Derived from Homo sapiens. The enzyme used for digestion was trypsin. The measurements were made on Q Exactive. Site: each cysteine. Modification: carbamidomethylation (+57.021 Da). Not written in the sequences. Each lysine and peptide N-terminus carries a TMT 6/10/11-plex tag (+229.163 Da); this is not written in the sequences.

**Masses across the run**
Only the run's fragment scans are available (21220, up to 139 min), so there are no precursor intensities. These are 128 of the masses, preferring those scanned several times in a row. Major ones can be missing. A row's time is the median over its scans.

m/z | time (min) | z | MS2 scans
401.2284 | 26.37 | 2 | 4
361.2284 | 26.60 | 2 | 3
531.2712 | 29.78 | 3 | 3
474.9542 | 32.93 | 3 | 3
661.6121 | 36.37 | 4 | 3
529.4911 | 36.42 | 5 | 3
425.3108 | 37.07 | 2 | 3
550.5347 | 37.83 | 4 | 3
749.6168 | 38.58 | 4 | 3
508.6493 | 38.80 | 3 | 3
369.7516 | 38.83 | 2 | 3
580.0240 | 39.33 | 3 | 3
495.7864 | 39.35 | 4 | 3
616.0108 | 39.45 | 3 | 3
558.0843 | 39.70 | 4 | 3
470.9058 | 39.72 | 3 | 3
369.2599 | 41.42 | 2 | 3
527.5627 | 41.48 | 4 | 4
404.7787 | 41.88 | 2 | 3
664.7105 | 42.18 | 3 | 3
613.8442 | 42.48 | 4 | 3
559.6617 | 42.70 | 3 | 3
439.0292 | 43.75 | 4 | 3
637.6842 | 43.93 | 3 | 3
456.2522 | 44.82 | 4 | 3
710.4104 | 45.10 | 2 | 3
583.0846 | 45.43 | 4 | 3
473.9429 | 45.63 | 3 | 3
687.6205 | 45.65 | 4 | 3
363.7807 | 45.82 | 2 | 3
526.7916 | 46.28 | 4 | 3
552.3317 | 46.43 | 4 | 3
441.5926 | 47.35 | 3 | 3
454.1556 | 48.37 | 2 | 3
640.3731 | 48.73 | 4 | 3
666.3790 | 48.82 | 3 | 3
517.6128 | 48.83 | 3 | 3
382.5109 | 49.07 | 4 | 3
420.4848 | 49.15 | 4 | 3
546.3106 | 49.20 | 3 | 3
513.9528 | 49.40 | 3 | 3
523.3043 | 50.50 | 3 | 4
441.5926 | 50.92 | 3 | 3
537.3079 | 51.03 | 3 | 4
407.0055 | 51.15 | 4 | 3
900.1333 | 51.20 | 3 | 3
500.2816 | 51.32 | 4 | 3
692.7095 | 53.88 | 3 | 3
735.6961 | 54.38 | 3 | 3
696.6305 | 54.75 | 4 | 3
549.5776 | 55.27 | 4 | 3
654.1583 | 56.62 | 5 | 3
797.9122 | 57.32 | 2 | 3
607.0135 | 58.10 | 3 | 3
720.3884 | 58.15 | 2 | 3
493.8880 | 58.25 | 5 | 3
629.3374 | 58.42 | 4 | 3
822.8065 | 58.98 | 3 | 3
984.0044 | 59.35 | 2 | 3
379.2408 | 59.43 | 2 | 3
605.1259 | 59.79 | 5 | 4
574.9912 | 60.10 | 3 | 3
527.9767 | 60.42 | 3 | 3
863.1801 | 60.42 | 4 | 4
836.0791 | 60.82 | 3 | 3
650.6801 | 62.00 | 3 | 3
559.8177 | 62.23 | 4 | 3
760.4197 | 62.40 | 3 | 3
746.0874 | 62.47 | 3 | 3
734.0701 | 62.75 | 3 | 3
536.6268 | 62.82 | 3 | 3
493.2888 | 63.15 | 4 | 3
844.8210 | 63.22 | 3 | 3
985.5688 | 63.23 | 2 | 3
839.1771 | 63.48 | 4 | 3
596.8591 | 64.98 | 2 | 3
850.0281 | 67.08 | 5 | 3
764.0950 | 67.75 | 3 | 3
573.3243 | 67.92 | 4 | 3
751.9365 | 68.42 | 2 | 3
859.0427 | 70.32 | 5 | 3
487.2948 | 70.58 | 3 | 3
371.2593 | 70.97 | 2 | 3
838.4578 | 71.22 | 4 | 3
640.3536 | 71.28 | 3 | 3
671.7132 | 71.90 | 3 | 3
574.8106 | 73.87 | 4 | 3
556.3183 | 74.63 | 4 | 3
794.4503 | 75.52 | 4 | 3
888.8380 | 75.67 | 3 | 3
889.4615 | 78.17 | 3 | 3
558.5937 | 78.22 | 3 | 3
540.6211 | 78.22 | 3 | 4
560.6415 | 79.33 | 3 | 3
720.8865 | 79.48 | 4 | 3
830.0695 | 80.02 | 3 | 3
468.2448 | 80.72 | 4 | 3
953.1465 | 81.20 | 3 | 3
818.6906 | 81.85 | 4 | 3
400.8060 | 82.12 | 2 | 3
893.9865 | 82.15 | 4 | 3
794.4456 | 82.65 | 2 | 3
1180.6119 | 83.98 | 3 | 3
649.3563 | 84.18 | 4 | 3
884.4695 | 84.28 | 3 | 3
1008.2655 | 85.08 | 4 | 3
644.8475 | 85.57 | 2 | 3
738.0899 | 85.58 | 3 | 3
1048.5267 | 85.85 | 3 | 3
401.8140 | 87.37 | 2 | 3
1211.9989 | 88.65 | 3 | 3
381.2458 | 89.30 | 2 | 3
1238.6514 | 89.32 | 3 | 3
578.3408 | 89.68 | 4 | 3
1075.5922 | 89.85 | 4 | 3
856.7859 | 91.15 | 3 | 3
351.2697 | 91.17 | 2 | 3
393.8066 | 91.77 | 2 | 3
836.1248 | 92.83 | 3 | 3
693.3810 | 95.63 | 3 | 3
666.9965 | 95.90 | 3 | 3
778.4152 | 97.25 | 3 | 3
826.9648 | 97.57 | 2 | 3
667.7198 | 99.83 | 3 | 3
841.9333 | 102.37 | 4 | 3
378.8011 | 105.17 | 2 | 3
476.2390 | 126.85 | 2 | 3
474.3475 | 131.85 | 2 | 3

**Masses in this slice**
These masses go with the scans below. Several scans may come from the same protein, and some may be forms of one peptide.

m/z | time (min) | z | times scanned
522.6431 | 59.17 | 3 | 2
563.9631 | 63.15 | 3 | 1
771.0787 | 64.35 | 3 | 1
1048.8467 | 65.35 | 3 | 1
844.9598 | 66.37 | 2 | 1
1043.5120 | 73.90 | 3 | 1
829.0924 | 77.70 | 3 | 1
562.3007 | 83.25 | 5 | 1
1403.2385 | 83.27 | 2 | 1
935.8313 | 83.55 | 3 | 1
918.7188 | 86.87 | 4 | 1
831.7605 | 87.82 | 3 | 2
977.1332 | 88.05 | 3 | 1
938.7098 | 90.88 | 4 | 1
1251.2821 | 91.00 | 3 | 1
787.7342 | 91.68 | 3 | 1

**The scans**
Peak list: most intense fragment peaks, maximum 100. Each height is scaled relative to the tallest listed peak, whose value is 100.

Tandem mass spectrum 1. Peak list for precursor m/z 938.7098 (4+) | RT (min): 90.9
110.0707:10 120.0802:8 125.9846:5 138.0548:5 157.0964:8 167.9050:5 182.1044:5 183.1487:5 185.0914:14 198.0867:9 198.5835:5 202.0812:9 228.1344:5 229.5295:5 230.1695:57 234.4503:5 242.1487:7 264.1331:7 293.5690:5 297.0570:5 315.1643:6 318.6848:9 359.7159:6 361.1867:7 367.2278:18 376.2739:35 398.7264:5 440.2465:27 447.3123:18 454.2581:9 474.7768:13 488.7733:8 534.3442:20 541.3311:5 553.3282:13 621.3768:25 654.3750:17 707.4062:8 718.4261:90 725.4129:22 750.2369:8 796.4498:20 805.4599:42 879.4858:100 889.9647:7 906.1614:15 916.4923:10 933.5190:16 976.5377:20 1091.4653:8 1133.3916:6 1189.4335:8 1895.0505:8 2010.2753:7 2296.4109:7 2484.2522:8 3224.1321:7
Explained peaks: y1 at 376.2739; y2 at 447.3123; y3 at 534.3442; y4 at 621.3768; y5 at 718.4261; y5++ at 359.7159; y6 at 805.4599; y7 at 933.5190; b1 at 367.2278; b2 at 454.2581; b3 at 553.3282; b4 at 654.3750; b5 at 725.4129; b6 at 796.4498; b6++ at 398.7264; y7-NH3 at 916.4923; b4-H2O++ at 318.6848; b5-H2O at 707.4062; b7-H3PO4 at 879.4858; b7-H3PO4++ at 440.2465; b8-H3PO4 at 976.5377; b8-H3PO4++ at 488.7733; int SP-CO at 157.0964; int SP at 185.0914; int SN at 202.0812; int NL at 228.1344; int LQ at 242.1487; int LSN at 315.1643; H immonium at 110.0707; cleaved tag at 230.1695
Putative peptide: HSVTAAT(ph)PPPS(ph)PTSGESGDLLSNLLQSPSSAK [0.60] / HSVTAAT(ph)PPPSPTS(ph)GESGDLLSNLLQSPSSAK [0.10] / HSVTAAT(ph)PPPSPTSGES(ph)GDLLSNLLQSPSSAK [0.10] / HSVTAAT(ph)PPPSPT(ph)SGESGDLLSNLLQSPSSAK [0.10]
The doubt is over which residue is modified.
Source protein: Exportin-6 (XPO6, Q96QU8)

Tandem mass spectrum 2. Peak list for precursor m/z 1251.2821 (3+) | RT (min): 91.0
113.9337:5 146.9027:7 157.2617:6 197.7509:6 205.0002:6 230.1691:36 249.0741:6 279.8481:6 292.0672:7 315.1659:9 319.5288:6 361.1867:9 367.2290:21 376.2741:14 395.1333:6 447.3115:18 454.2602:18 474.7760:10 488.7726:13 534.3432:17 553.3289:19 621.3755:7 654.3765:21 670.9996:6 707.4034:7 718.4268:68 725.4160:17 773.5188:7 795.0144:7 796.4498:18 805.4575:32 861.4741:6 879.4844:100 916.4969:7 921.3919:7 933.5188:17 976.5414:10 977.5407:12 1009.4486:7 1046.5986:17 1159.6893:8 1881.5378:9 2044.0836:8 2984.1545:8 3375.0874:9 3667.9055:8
Explained peaks: y1 at 376.2741; y2 at 447.3115; y3 at 534.3432; y4 at 621.3755; y5 at 718.4268; y6 at 805.4575; y7 at 933.5188; y8 at 1046.5986; y9 at 1159.6893; b1 at 367.2290; b2 at 454.2602; b3 at 553.3289; b4 at 654.3765; b5 at 725.4160; b6 at 796.4498; y7-NH3 at 916.4969; b5-H2O at 707.4034; b7-H3PO4 at 879.4844; b8-H3PO4 at 976.5414; b8-H3PO4++ at 488.7726; int LSN at 315.1659; cleaved tag at 230.1691; b8-H3PO4 iso1 at 977.5407
Putative peptide: HSVTAAT(ph)PPPS(ph)PTSGESGDLLSNLLQSPSSAK [0.40] / HSVTAAT(ph)PPPSPTSGESGDLLS(ph)NLLQSPSSAK [0.15] / HSVTAAT(ph)PPPSPTSGES(ph)GDLLSNLLQSPSSAK [0.15] / HSVTAAT(ph)PPPSPTS(ph)GESGDLLSNLLQSPSSAK [0.15]
The doubt is over which residue is modified.
Source protein: Exportin-6 (XPO6, Q96QU8)

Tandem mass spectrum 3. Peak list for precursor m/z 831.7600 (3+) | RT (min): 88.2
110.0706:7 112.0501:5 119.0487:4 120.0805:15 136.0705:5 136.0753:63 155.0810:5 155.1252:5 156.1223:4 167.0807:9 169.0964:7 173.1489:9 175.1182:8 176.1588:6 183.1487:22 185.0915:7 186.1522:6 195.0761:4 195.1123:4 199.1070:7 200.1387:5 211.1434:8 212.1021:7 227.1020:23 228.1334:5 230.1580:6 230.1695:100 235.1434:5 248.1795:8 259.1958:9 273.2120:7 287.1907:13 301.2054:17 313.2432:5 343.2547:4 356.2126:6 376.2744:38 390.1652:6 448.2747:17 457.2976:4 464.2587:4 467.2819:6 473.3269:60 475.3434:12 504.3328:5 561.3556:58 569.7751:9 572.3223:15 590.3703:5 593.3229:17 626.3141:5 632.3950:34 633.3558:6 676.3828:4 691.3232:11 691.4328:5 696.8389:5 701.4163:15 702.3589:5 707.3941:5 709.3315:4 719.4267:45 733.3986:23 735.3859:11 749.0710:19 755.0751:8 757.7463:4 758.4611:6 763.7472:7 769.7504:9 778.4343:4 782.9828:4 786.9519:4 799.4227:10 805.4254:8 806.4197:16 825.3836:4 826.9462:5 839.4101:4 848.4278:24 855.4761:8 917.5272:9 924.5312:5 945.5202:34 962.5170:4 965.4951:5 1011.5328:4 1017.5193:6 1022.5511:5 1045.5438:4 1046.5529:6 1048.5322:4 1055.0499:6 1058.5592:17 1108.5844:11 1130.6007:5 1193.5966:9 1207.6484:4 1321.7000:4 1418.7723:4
Explained peaks: y1 at 376.2744; y2 at 475.3434; y3 at 590.3703; y5 at 758.4611; b1 at 301.2054; b3 at 457.2976; b4 at 572.3223; b5 at 735.3859; b6 at 806.4197; b8 at 1017.5193; b9 at 1130.6007; y7-H3PO4 at 924.5312; y10-H3PO4++ at 633.3558; a1 at 273.2120; a5 at 707.3941; F immonium at 120.0805; Y immonium at 136.0753; cleaved tag at 230.1695
Putative peptide: AGVDYAPNLPPFPS(ph)PADVK [0.90]
Source protein: Tensin-3 (TNS3, Q68CZ2)

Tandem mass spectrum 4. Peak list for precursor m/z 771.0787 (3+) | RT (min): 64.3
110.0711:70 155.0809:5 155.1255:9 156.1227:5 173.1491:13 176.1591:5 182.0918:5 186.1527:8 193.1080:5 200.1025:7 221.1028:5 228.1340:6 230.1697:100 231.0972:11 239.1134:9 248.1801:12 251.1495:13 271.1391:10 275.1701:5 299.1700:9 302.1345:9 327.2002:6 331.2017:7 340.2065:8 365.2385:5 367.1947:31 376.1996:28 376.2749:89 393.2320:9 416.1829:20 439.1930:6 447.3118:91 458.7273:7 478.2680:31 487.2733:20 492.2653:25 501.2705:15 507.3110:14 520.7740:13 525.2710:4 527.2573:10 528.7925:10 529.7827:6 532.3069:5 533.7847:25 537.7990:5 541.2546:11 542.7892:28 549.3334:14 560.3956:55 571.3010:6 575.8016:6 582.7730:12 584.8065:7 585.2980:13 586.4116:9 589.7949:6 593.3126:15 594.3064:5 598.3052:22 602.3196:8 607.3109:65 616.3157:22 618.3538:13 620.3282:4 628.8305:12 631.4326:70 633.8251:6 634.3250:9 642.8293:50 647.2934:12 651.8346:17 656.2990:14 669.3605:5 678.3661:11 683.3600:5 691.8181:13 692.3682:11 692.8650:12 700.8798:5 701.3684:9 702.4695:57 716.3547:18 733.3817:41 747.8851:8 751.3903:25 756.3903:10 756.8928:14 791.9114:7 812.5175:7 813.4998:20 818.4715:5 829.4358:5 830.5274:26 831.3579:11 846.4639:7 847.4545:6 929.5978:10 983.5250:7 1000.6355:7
Explained peaks: y1 at 376.2749; y2 at 447.3118; y3 at 560.3956; y4 at 631.4326; y5 at 702.4695; y6 at 830.5274; y7 at 929.5978; y8 at 1000.6355; b1 at 393.2320; b2 at 549.3334; b2++ at 275.1701; b4 at 831.3579; b4++ at 416.1829; b6++ at 541.2546; b8++ at 656.2990; b9++ at 691.8181; y6-NH3 at 813.4998; b2-NH3 at 532.3069; b3-H3PO4 at 618.3538; b4-H3PO4 at 733.3817; b4-H3PO4++ at 367.1947; b5-H3PO4 at 846.4639; b6-H3PO4 at 983.5250; b6-H3PO4++ at 492.2653; b7-H3PO4++ at 542.7892; b7-H2O++ at 582.7730; b8-H3PO4++ at 607.3109; b8-H2O++ at 647.2934; b9-H3PO4++ at 642.8293; b10-H3PO4++ at 692.3682; b11-H3PO4++ at 756.3903; b12-H3PO4++ at 791.9114; a1 at 365.2385; int QA at 200.1025; int HT-H2O at 221.1028; int VQ at 228.1340; int TE at 231.0972; int HT at 239.1134; int IH at 251.1495; int QAA at 271.1391; int AVQ at 299.1700; int TEA at 302.1345; int AALA at 327.2002; int HTEA at 439.1930; H immonium at 110.0711; cleaved tag at 230.1697; b10-H3PO4++ iso1 at 692.8650; b11-H3PO4++ iso1 at 756.8928
Putative peptide: YRS(ph)DIHTEAVQAALAK [0.98]
Source protein: Disco-interacting protein 2 homolog B (DIP2B, Q9P265)

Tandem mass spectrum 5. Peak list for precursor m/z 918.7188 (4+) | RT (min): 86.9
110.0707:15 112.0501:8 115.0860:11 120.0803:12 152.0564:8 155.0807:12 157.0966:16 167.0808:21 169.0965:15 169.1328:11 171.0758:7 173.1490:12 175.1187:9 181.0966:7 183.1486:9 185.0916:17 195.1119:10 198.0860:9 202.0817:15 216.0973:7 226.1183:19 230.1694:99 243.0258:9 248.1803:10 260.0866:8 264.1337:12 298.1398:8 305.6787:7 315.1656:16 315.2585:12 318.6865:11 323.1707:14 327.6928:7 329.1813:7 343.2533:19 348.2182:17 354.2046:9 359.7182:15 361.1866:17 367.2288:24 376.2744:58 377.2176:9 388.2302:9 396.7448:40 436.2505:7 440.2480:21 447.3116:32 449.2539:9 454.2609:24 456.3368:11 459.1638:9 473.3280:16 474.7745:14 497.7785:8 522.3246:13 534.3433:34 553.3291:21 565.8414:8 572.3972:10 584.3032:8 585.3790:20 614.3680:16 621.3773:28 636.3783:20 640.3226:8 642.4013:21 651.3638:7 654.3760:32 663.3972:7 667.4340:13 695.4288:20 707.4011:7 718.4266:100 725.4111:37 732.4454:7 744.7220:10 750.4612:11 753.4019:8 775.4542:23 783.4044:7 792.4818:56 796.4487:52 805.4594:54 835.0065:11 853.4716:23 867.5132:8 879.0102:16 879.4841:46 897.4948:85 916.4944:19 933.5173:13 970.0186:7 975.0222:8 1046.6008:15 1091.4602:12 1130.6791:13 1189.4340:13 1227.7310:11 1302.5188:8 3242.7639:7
Explained peaks: y1 at 376.2744; y2 at 447.3116; y3 at 534.3433; y4 at 621.3773; y5 at 718.4266; y5++ at 359.7182; y6 at 805.4594; y7 at 933.5173; y8 at 1046.6008; b1 at 367.2288; b2 at 454.2609; b3 at 553.3291; b4 at 654.3760; b4++ at 327.6928; b5 at 725.4111; b6 at 796.4487; b7 at 897.4948; b7++ at 449.2539; b8++ at 497.7785; y7-NH3 at 916.4944; b2-H2O at 436.2505; b4-H2O++ at 318.6865; b5-H2O at 707.4011; b5-H2O++ at 354.2046; b7-H2O at 879.4841; b7-H2O++ at 440.2480; int SP-CO at 157.0966; int SP-H2O at 167.0808; int SP at 185.0916; int PP at 195.1119; int QS-H2O at 198.0860; int SN at 202.0817; int QS at 216.0973; int SGD at 260.0866; int LSN at 315.1656; int LQS at 329.1813; int PPPS(ph) at 459.1638; H immonium at 110.0707; cleaved tag at 230.1694
Putative peptide: HSVTAATPPPS(ph)PTSGESGDLLSNLLQSPSSAK [0.60] / HSVTAATPPPSPTSGESGDLLS(ph)NLLQSPSSAK [0.10] / HSVTAATPPPSPTS(ph)GESGDLLSNLLQSPSSAK [0.10] / HSVTAATPPPSPTSGES(ph)GDLLSNLLQSPSSAK [0.10]
The doubt is over which residue is modified.
Source protein: Exportin-6 (XPO6, Q96QU8)

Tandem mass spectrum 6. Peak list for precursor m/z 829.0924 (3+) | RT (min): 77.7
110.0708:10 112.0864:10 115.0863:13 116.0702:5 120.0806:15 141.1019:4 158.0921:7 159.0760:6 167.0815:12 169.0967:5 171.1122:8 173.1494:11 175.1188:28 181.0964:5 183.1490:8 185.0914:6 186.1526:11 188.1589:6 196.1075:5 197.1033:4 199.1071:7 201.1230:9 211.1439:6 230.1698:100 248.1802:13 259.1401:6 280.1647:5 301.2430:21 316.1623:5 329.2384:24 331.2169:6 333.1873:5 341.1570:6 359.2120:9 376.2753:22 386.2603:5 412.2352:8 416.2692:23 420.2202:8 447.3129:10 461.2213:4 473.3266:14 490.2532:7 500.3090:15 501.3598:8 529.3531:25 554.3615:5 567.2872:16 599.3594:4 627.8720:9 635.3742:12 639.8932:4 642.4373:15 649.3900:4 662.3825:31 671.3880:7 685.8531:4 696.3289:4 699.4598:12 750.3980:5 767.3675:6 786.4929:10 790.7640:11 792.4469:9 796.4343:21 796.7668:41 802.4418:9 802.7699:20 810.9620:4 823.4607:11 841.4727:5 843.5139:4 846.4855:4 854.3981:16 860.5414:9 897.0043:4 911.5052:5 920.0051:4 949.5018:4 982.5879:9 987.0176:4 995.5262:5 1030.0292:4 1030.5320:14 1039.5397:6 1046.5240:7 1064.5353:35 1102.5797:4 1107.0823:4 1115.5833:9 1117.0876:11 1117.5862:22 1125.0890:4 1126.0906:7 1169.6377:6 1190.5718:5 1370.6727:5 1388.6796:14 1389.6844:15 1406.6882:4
Explained peaks: y1 at 175.1188; y3 at 333.1873; y4 at 420.2202; y5 at 567.2872; y6 at 696.3289; y7 at 767.3675; y8 at 854.3981; y10 at 1064.5353; b1 at 329.2384; b2 at 416.2692; b3 at 529.3531; b4 at 642.4373; b5 at 699.4598; b6 at 786.4929; b7 at 843.5139; b8++ at 500.3090; b10++ at 599.3594; b11++ at 627.8720; y1-NH3 at 158.0921; y2-NH3 at 259.1401; y3-NH3 at 316.1623; y10-H2O at 1046.5240; y12-H3PO4 at 1190.5718; y14-H3PO4 at 1388.6796; y21-H3PO4++ at 1030.0292; b8-NH3 at 982.5879; b12-H3PO4++ at 662.3825; b15-H3PO4++ at 810.9620; b16-H3PO4++ at 846.4855; b21-H3PO4++ at 1107.0823; a1 at 301.2430; a3 at 501.3598; p-H3PO4+++ at 796.4343; R-NH3 immonium at 112.0864; F immonium at 120.0806; cleaved tag at 230.1698; p-H3PO4+++ iso1 at 796.7668; y14-H3PO4 iso1 at 1389.6844
Putative peptide: VSLLGSGRPTGS(ph)PLSAEFSGTR [0.99]
Source protein: Tensin-3 (TNS3, Q68CZ2)

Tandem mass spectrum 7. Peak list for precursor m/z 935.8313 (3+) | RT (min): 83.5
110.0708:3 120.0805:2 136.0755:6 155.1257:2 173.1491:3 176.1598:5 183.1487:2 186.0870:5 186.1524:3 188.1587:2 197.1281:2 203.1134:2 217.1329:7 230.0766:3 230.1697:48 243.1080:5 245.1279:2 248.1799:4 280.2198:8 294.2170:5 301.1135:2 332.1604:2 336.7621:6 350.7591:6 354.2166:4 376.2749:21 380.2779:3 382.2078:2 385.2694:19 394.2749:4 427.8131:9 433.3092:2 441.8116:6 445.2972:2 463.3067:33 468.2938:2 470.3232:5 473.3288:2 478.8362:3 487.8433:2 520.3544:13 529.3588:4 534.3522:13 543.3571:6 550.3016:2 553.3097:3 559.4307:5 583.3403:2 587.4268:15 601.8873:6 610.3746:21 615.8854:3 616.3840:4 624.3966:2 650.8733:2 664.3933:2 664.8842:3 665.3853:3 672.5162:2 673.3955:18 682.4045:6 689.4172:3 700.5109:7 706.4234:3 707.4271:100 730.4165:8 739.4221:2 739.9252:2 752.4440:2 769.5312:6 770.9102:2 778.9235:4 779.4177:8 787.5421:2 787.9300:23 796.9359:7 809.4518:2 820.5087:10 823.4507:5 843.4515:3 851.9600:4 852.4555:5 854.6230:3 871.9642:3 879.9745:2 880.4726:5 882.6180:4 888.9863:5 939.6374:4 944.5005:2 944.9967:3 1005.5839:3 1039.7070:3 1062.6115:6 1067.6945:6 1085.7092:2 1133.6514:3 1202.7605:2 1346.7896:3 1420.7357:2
Explained peaks: y1 at 376.2749; y2 at 463.3067; y3 at 610.3746; y4 at 707.4271; y4++ at 354.2166; y5 at 820.5087; y7 at 1005.5839; y8 at 1062.6115; y9 at 1133.6514; b1 at 587.4268; b1++ at 294.2170; b2 at 700.5109; b2++ at 350.7591; b6++ at 583.3403; y2-H2O at 445.2972; y4-H2O at 689.4172; b3-H3PO4 at 769.5312; b3-H3PO4++ at 385.2694; b4-H3PO4 at 882.6180; b4-H3PO4++ at 441.8116; b5-H3PO4 at 939.6374; b5-H3PO4++ at 470.3232; b6-H3PO4 at 1067.6945; b6-H3PO4++ at 534.3522; b7-H3PO4++ at 615.8854; b8-H3PO4++ at 673.3955; b9-H3PO4++ at 730.4165; b10-H3PO4++ at 787.9300; b11-H3PO4++ at 823.4507; b12-H3PO4++ at 851.9600; b13-H3PO4++ at 880.4726; b14-H3PO4++ at 944.5005; a1 at 559.4307; a2 at 672.5162; int GQ at 186.0870; int PF-CO at 217.1329; int DN at 230.0766; int GGQ at 243.1080; int PF at 245.1279; int NDA at 301.1135; int PFS at 332.1604; F immonium at 120.0805; Y immonium at 136.0755; cleaved tag at 230.1697; b7-H3PO4++ iso1 at 616.3840; b12-H3PO4++ iso1 at 852.4555; b14-H3PO4++ iso1 at 944.9967
Putative peptide: KLS(ph)LGQYDNDAGGQLPFSK [0.99]
Source protein: Tensin-3 (TNS3, Q68CZ2)

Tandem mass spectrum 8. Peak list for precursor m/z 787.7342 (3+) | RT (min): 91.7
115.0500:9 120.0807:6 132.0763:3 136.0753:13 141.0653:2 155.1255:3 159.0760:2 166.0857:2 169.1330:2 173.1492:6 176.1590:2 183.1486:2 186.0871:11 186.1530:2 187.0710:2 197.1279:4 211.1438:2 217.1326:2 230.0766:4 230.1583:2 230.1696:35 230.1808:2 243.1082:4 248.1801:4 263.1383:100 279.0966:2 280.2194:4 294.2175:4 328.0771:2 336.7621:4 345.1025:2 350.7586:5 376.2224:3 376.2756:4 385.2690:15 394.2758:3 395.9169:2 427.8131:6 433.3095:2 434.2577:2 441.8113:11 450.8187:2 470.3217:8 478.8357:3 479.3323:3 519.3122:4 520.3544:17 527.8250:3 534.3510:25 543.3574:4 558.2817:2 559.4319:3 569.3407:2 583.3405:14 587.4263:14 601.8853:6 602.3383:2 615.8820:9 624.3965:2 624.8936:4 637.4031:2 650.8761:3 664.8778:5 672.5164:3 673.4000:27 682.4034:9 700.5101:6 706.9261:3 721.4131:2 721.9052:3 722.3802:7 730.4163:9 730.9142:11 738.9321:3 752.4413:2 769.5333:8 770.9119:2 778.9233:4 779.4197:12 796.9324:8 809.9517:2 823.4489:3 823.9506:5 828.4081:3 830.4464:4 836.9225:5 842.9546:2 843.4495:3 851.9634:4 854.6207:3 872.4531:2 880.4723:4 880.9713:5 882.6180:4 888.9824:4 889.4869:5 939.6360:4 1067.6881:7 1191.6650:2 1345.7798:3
Against scan 7, the neutral mass is about 444.29 Da lighter. The peaks in common include that scan's b1, b1++, b2, b2++ and b6++. Shifted by that mass: that scan's y3 to 166.0857 (y1 here), y4 to 263.1383 (y2 here), y5 to 376.2224 (y3 here).
Explained peaks: y1 at 166.0857; y2 at 263.1383; y3 at 376.2224; b1 at 587.4263; b1++ at 294.2175; b2 at 700.5101; b2++ at 350.7586; b3++ at 434.2577; b5++ at 519.3122; b6++ at 583.3405; b7++ at 664.8778; b8++ at 722.3802; b10++ at 836.9225; b3-H3PO4 at 769.5333; b3-H3PO4++ at 385.2690; b4-H3PO4 at 882.6180; b4-H3PO4++ at 441.8113; b5-H3PO4 at 939.6360; b5-H3PO4++ at 470.3217; b6-H3PO4 at 1067.6881; b6-H3PO4++ at 534.3510; b7-H3PO4++ at 615.8820; b8-H3PO4 at 1345.7798; b8-H3PO4++ at 673.4000; b9-H3PO4++ at 730.4163; b10-NH3++ at 828.4081; b11-H3PO4++ at 823.4489; b12-H3PO4++ at 851.9634; b13-H3PO4++ at 880.4723; a1 at 559.4319; a2 at 672.5164; int GG at 115.0500; int DA-CO at 159.0760; int LP-CO at 183.1486; int GQ at 186.0871; int DA at 187.0710; int LP at 211.1438; int DN at 230.0766; int GGQ at 243.1082; int YD at 279.0966; int DND at 345.1025; F immonium at 120.0807; Y immonium at 136.0753; cleaved tag at 230.1696; b9-H3PO4++ iso1 at 730.9142; b11-H3PO4++ iso1 at 823.9506; b13-H3PO4++ iso1 at 880.9713
Putative peptide: KLS(ph)LGQYDNDAGGQLPF [0.99]
Source protein: Tensin-3 (TNS3, Q68CZ2)

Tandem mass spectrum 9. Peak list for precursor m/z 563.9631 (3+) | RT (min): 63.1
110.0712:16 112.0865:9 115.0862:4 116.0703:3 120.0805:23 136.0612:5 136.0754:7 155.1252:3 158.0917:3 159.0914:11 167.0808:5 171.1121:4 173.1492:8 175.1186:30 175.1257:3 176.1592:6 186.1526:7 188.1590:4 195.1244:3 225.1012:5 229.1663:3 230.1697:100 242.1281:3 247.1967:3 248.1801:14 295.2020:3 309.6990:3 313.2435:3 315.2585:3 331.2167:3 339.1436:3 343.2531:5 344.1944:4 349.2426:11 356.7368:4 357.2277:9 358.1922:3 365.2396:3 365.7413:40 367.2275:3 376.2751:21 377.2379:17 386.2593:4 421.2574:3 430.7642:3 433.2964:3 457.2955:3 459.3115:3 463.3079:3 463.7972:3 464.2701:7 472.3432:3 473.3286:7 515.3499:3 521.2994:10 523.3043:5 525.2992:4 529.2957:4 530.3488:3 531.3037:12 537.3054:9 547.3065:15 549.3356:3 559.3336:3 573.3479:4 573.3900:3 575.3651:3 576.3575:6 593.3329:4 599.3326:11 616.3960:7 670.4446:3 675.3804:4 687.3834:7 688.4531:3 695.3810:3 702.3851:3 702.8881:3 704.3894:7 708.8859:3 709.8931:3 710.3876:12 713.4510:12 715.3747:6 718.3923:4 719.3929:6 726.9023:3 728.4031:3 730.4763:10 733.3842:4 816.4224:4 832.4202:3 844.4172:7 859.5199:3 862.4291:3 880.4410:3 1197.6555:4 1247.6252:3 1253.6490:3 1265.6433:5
Explained peaks: y1 at 175.1186; y4 at 730.4763; y4++ at 365.7413; y5 at 859.5199; y6++ at 523.3043; b1 at 377.2379; b2 at 464.2701; y1-NH3 at 158.0917; y2-NH3 at 515.3499; y3-NH3 at 616.3960; y4-NH3 at 713.4510; y4-H2O++ at 356.7368; y4-NH3++ at 357.2277; y5-H2O++ at 421.2574; b3-H3PO4 at 547.3065; b4-H3PO4 at 733.3842; b5-H3PO4 at 862.4291; a1 at 349.2426; p-H3PO4+++ at 531.3037; R-NH3 immonium at 112.0865; F immonium at 120.0805; W immonium at 159.0914; cleaved tag at 230.1697
Putative peptide: FST(ph)WEPTKR [0.98]
Source protein: Ubiquitin carboxyl-terminal hydrolase 22 (USP22, Q9UPT9)

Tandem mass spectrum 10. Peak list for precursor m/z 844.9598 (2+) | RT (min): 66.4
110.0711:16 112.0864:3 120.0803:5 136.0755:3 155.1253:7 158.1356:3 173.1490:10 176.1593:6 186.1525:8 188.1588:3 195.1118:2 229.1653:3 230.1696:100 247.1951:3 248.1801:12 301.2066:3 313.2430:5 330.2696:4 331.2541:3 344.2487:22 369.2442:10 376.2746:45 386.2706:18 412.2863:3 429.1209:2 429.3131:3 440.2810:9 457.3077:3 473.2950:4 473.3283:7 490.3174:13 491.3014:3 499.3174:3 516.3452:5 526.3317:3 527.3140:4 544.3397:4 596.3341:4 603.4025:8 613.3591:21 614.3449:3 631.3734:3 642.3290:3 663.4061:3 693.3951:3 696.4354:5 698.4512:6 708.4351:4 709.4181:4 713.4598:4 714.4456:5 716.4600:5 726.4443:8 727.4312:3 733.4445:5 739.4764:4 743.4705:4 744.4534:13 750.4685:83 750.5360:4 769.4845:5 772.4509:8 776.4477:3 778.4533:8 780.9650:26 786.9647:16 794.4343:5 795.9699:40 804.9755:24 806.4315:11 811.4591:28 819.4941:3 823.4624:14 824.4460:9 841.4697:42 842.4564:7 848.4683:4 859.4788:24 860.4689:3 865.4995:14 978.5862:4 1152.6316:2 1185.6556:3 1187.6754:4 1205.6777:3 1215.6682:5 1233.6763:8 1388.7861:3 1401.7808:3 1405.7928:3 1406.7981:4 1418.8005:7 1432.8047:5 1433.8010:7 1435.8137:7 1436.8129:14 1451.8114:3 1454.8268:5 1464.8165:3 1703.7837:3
Explained peaks: y1 at 376.2746; y5 at 750.4685; y6 at 865.4995; b1 at 386.2706; b2 at 457.3077; b3 at 544.3397; y5-NH3 at 733.4445; y6-NH3 at 848.4683; y10-H3PO4 at 1205.6777; b2-NH3 at 440.2810; b3-H2O at 526.3317; b3-NH3 at 527.3140; b5-H3PO4 at 726.4443; b6-H3PO4 at 841.4697; b10-H3PO4 at 1215.6682; a2 at 429.3131; a3 at 516.3452; p-H3PO4++ at 795.9699; R-NH3 immonium at 112.0864; F immonium at 120.0803; cleaved tag at 230.1696
Putative peptide: RASLS(ph)DIGFGK [0.95]
Source protein: Cyclin-dependent kinase 18 (CDK18, Q07002)

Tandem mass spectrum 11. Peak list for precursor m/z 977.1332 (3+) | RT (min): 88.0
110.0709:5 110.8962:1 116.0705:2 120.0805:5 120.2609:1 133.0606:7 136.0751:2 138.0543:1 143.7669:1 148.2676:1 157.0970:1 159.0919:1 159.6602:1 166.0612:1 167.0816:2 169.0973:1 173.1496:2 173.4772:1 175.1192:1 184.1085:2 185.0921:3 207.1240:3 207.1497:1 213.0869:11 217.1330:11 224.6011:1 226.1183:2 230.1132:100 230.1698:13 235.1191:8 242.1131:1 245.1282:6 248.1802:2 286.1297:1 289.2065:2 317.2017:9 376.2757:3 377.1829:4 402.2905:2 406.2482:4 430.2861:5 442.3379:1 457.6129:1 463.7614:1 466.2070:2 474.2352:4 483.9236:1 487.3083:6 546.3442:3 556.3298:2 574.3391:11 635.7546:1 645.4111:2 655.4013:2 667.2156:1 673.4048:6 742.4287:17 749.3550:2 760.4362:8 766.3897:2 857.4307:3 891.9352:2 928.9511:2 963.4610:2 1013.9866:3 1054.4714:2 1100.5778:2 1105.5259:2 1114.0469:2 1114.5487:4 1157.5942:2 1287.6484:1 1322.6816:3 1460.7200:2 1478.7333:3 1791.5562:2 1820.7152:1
Explained peaks: y1 at 133.0606; y2 at 230.1132; y3 at 377.1829; y4 at 474.2352; b1 at 317.2017; b2 at 430.2861; b3 at 487.3083; b4 at 574.3391; b5 at 673.4048; b6 at 760.4362; b12 at 1322.6816; y2-NH3 at 213.0869; b4-H2O at 556.3298; b5-H2O at 655.4013; b6-H2O at 742.4287; b10-H2O at 1100.5778; b11-H2O at 1157.5942; b14-H3PO4 at 1478.7333; b18-H3PO4++ at 928.9511; a1 at 289.2065; a2 at 402.2905; a4 at 546.3442; a5 at 645.4111; int SP-CO at 157.0970; int SP-H2O at 167.0816; int SP at 185.0921; int PH-CO at 207.1240; int PF-CO at 217.1330; int PH at 235.1191; int PF at 245.1282; int PHSGS at 466.2070; H immonium at 110.0709; F immonium at 120.0805; cleaved tag at 230.1698
Putative peptide: SLGSVSPSSSGFSS(ph)PHSGSTISIPFPN [0.45] / SLGSVSPS(ph)SSGFSSPHSGSTISIPFPN [0.20] / SLGSVSPSSSGFS(ph)SPHSGSTISIPFPN [0.10] / SLGSVSPSSSGFSSPHS(ph)GSTISIPFPN [0.05]
The doubt is over which residue is modified.
Source protein: Tensin-3 (TNS3, Q68CZ2)

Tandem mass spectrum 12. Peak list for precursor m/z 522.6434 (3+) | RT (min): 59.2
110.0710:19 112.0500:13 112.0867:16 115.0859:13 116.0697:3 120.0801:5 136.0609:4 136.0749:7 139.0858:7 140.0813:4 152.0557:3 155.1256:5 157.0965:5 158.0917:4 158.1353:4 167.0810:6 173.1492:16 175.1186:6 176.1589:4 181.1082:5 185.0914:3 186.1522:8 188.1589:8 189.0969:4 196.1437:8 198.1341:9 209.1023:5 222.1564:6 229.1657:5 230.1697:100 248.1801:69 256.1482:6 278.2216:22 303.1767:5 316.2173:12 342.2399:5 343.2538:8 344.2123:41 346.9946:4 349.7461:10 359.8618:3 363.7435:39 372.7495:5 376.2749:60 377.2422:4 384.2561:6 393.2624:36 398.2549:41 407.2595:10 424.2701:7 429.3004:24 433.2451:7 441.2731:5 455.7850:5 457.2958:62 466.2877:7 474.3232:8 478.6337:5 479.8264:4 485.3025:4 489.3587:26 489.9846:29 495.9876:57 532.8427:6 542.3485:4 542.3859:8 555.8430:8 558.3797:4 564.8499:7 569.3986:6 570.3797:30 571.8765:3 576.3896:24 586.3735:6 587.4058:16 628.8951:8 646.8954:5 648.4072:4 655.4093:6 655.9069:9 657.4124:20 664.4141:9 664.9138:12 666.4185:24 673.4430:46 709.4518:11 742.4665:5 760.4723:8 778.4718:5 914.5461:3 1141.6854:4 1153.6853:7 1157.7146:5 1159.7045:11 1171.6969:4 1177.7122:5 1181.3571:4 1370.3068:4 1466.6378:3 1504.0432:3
Explained peaks: y1 at 376.2749; y2 at 489.3587; y3 at 576.3896; y4 at 673.4430; b1 at 344.2123; b2 at 457.2958; b3 at 570.3797; b4++ at 363.7435; y3-H2O at 558.3797; y5-H3PO4 at 742.4665; b4-NH3 at 709.4518; b5-H3PO4++ at 398.2549; a1 at 316.2173; a2 at 429.3004; a3 at 542.3859; p-H3PO4+++ at 489.9846; R-NH3 immonium at 112.0867; cleaved tag at 230.1697
Putative peptide: NLLRS(ph)PSIK [0.99]
Source protein: Mitogen-activated protein kinase-binding protein 1 (MAPKBP1, O60336)

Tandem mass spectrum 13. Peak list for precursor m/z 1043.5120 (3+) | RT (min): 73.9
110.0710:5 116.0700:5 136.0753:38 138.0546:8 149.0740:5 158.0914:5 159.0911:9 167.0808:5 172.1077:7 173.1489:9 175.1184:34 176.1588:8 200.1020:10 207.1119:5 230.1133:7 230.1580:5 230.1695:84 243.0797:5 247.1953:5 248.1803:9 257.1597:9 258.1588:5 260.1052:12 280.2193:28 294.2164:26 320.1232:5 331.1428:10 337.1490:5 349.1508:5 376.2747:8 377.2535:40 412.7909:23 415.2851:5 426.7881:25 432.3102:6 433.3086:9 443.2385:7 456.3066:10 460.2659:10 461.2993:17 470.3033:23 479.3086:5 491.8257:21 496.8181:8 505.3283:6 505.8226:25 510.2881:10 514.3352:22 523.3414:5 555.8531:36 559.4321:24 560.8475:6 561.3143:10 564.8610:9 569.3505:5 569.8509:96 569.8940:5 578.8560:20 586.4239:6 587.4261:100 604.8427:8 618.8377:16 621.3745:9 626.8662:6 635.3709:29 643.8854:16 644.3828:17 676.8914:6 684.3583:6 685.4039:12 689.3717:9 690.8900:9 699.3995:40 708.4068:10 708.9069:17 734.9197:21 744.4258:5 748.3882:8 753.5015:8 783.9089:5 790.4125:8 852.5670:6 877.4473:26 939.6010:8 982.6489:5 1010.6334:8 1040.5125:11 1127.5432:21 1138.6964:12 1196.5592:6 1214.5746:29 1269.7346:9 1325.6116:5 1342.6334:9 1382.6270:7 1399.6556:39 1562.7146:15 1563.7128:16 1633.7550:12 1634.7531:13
Explained peaks: y1 at 175.1184; y3 at 460.2659; y4 at 561.3143; y5 at 689.3717; y6 at 790.4125; y7 at 877.4473; y8 at 1040.5125; y9 at 1127.5432; y10 at 1214.5746; y11 at 1342.6334; y12 at 1399.6556; y13 at 1562.7146; y14 at 1633.7550; b1 at 587.4261; b1++ at 294.2164; b7++ at 618.8377; b8++ at 684.3583; b9++ at 748.3882; b10++ at 783.9089; y1-NH3 at 158.0914; y2-NH3 at 257.1597; y3-NH3 at 443.2385; y10-H2O at 1196.5592; y11-NH3 at 1325.6116; y12-NH3 at 1382.6270; b3-H3PO4 at 753.5015; b3-H3PO4++ at 377.2535; b4-H3PO4 at 852.5670; b4-H3PO4++ at 426.7881; b5-H3PO4 at 939.6010; b5-H3PO4++ at 470.3033; b5-H2O++ at 510.2881; b6-H3PO4 at 1010.6334; b6-H3PO4++ at 505.8226; b7-H3PO4 at 1138.6964; b7-H3PO4++ at 569.8509; b8-H3PO4 at 1269.7346; b8-H3PO4++ at 635.3709; b9-H3PO4++ at 699.3995; b10-H3PO4++ at 734.9197; a1 at 559.4321; int AQ-CO at 172.1077; int AQ at 200.1020; int TQ at 230.1133; int QM at 260.1052; int AQM at 331.1428; int YGQ at 349.1508; Y immonium at 136.0753; W immonium at 159.0911; cleaved tag at 230.1695; y13 iso1 at 1563.7128; y14 iso1 at 1634.7531
Putative peptide: KPS(ph)VSAQMQAYGQSSYSTQTWVR [0.99]
Source protein: Tensin-3 (TNS3, Q68CZ2)

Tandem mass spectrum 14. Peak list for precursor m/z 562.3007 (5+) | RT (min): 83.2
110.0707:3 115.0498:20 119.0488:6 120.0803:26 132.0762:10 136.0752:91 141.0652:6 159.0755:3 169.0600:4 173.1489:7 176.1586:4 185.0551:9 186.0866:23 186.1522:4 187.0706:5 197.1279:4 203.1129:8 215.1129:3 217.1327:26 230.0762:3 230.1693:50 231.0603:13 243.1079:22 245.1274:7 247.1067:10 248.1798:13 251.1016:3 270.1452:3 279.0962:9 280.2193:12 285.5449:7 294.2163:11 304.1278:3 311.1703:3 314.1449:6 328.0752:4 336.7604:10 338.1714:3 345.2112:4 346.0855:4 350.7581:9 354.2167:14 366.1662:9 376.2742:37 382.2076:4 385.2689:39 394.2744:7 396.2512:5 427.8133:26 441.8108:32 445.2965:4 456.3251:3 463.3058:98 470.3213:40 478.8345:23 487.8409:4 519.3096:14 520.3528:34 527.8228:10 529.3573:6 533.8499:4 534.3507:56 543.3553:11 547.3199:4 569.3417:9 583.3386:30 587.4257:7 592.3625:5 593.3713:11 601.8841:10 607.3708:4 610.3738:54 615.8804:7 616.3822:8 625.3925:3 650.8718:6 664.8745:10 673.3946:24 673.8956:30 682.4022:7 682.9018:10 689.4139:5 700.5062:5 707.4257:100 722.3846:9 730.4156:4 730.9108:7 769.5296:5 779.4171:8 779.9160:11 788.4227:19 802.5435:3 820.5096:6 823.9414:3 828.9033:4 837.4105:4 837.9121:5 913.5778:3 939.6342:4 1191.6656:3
Explained peaks: y1 at 376.2742; y2 at 463.3058; y3 at 610.3738; y4 at 707.4257; y4++ at 354.2167; y5 at 820.5096; b1 at 587.4257; b1++ at 294.2163; b2 at 700.5062; b2++ at 350.7581; b5++ at 519.3096; b6++ at 583.3386; b7++ at 664.8745; b8++ at 722.3846; b10++ at 837.4105; y2-H2O at 445.2965; y3-H2O at 592.3625; y4-H2O at 689.4139; y4-H2O++ at 345.2112; b3-H3PO4 at 769.5296; b3-H3PO4++ at 385.2689; b4-H3PO4++ at 441.8108; b5-H3PO4 at 939.6342; b5-H3PO4++ at 470.3213; b6-H3PO4++ at 534.3507; b7-H3PO4++ at 615.8804; b8-H3PO4++ at 673.3946; b9-H3PO4++ at 730.9108; b10-H3PO4++ at 788.4227; b10-NH3++ at 828.9033; b11-H3PO4++ at 823.9414; int GG at 115.0498; int DA-CO at 159.0755; int GQ at 186.0866; int DA at 187.0706; int PF-CO at 217.1327; int DN(deam) at 231.0603; int GGQ at 243.1079; int PF at 245.1274; int YD-CO at 251.1016; int YD at 279.0962; int AGGQ at 314.1449; int DN(deam)D at 346.0855; F immonium at 120.0803; Y immonium at 136.0752; cleaved tag at 230.1693; y3-H2O iso1 at 593.3713; b7-H3PO4++ iso1 at 616.3822; b8-H3PO4++ iso1 at 673.8956; b10++ iso1 at 837.9121
Putative peptide: KLS(ph)LGQYDN(deam)DAGGQLPFSK at M+1 [0.85]
Source protein: Tensin-3 (TNS3, Q68CZ2)

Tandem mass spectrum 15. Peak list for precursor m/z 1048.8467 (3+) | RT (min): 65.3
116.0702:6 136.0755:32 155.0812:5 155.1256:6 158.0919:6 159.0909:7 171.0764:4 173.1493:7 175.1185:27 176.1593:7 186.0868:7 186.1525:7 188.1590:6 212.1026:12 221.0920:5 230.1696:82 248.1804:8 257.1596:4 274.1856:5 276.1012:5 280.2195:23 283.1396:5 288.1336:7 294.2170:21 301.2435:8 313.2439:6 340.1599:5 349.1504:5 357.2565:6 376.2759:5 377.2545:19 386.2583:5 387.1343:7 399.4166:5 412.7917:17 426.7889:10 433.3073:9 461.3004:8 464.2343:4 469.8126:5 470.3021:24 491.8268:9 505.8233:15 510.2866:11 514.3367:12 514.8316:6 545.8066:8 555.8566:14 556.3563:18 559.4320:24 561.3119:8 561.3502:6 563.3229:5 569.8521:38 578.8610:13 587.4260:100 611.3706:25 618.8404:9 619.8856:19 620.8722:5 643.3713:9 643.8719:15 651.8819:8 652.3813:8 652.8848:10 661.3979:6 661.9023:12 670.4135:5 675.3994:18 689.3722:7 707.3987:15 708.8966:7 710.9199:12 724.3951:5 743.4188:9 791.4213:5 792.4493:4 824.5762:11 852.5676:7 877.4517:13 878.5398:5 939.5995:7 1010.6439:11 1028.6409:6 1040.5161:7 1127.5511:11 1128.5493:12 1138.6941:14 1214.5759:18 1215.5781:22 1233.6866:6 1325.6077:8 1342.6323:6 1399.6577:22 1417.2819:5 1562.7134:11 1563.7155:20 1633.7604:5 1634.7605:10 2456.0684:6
Compared with scan 13, this peptide measures about 16.00 Da heavier. Recurring here: scan 13's y7, y8, y9, y10, y11, y12, y13 and y14.
Explained peaks: y1 at 175.1185; y2 at 274.1856; y4 at 561.3119; y5 at 689.3722; y7 at 877.4517; y8 at 1040.5161; y9 at 1127.5511; y10 at 1214.5759; y11 at 1342.6323; y12 at 1399.6577; y13 at 1562.7134; y14 at 1633.7604; b1 at 587.4260; b1++ at 294.2170; b7++ at 618.8404; y1-NH3 at 158.0919; y2-NH3 at 257.1596; y11-NH3 at 1325.6077; b3-H3PO4++ at 377.2545; b4-H3PO4 at 852.5676; b4-H3PO4++ at 426.7889; b5-H3PO4 at 939.5995; b5-H3PO4++ at 470.3021; b5-H2O++ at 510.2866; b6-H3PO4 at 1010.6439; b6-H3PO4++ at 505.8233; b6-H2O++ at 545.8066; b7-H3PO4 at 1138.6941; b7-H3PO4++ at 569.8521; b8-H3PO4++ at 643.3713; b9-H3PO4++ at 707.3987; a1 at 559.4320; int GQ at 186.0868; int YG at 221.0920; int QM(ox) at 276.1012; int TW at 288.1336; int YGQ at 349.1504; Y immonium at 136.0755; W immonium at 159.0909; cleaved tag at 230.1696; b8-H3PO4++ iso1 at 643.8719; y9 iso1 at 1128.5493; y10 iso1 at 1215.5781; y13 iso1 at 1563.7155; y14 iso1 at 1634.7605
Putative peptide: KPS(ph)VSAQM(ox)QAYGQSSYSTQTWVR [0.95] / KPSVS(ph)AQM(ox)QAYGQSSYSTQTWVR [0.05]
The doubt is over which residue is modified.
Source protein: Tensin-3 (TNS3, Q68CZ2)

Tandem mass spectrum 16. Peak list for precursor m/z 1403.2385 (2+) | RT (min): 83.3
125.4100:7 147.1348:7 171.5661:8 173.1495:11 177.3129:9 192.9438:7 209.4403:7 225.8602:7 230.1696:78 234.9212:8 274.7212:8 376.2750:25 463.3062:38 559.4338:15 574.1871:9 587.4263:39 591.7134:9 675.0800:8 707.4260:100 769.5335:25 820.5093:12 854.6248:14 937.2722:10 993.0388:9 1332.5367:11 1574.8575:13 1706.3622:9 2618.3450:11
The same neutral mass as scan 7, in a different charge state and at about the same time. Shared peaks include that scan's b1, y1, y2, y4 and y5.
Explained peaks: y1 at 376.2750; y2 at 463.3062; y4 at 707.4260; y5 at 820.5093; b1 at 587.4263; b3-H3PO4 at 769.5335; b10-H3PO4 at 1574.8575; a1 at 559.4338; cleaved tag at 230.1696
Putative peptide: KLS(ph)LGQYDNDAGGQLPFSK [0.90]
Source protein: Tensin-3 (TNS3, Q68CZ2)

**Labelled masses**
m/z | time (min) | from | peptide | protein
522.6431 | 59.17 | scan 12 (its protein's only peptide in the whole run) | NLLRS(ph)PSIK | MAPKBP1 (rests on one peptide)
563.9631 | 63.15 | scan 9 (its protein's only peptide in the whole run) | FST(ph)WEPTKR | USP22 (rests on one peptide)
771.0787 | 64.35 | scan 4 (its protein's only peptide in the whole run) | YRS(ph)DIHTEAVQAALAK | DIP2B (rests on one peptide)
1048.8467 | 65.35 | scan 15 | KPS(ph)VSAQM(ox)QAYGQSSYSTQTWVR (site uncertain) | TNS3
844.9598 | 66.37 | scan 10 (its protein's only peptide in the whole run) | RASLS(ph)DIGFGK | CDK18 (rests on one peptide)
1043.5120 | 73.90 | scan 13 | KPS(ph)VSAQMQAYGQSSYSTQTWVR | TNS3
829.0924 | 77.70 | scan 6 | VSLLGSGRPTGS(ph)PLSAEFSGTR | TNS3
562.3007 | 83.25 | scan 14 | KLS(ph)LGQYDN(deam)DAGGQLPFSK at M+1 | TNS3
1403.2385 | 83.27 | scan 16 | KLS(ph)LGQYDNDAGGQLPFSK | TNS3
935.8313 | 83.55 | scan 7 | KLS(ph)LGQYDNDAGGQLPFSK | TNS3
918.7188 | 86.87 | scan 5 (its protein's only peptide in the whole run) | HSVTAATPPPS(ph)PTSGESGDLLSNLLQSPSSAK (site uncertain) | XPO6 (rests on one peptide)
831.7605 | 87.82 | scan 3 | AGVDYAPNLPPFPS(ph)PADVK | TNS3
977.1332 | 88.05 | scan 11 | SLGSVSPSSSGFSS(ph)PHSGSTISIPFPN (site uncertain) | TNS3
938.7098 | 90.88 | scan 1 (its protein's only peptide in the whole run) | HSVTAAT(ph)PPPS(ph)PTSGESGDLLSNLLQSPSSAK (site uncertain) | XPO6 (rests on one peptide)
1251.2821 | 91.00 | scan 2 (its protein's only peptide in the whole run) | HSVTAAT(ph)PPPS(ph)PTSGESGDLLSNLLQSPSSAK (site uncertain) | XPO6 (rests on one peptide)
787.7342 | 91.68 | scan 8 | KLS(ph)LGQYDNDAGGQLPF | TNS3

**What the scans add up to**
- Scans 3, 6, 7, 8, 11, 13, 14, 15 and 16: 6 peptides of Tensin-3 (TNS3, Q68CZ2). These scans cover residues 569-591, 774-792, 798-816, 958-979 and 1110-1136 of its 1445 residues.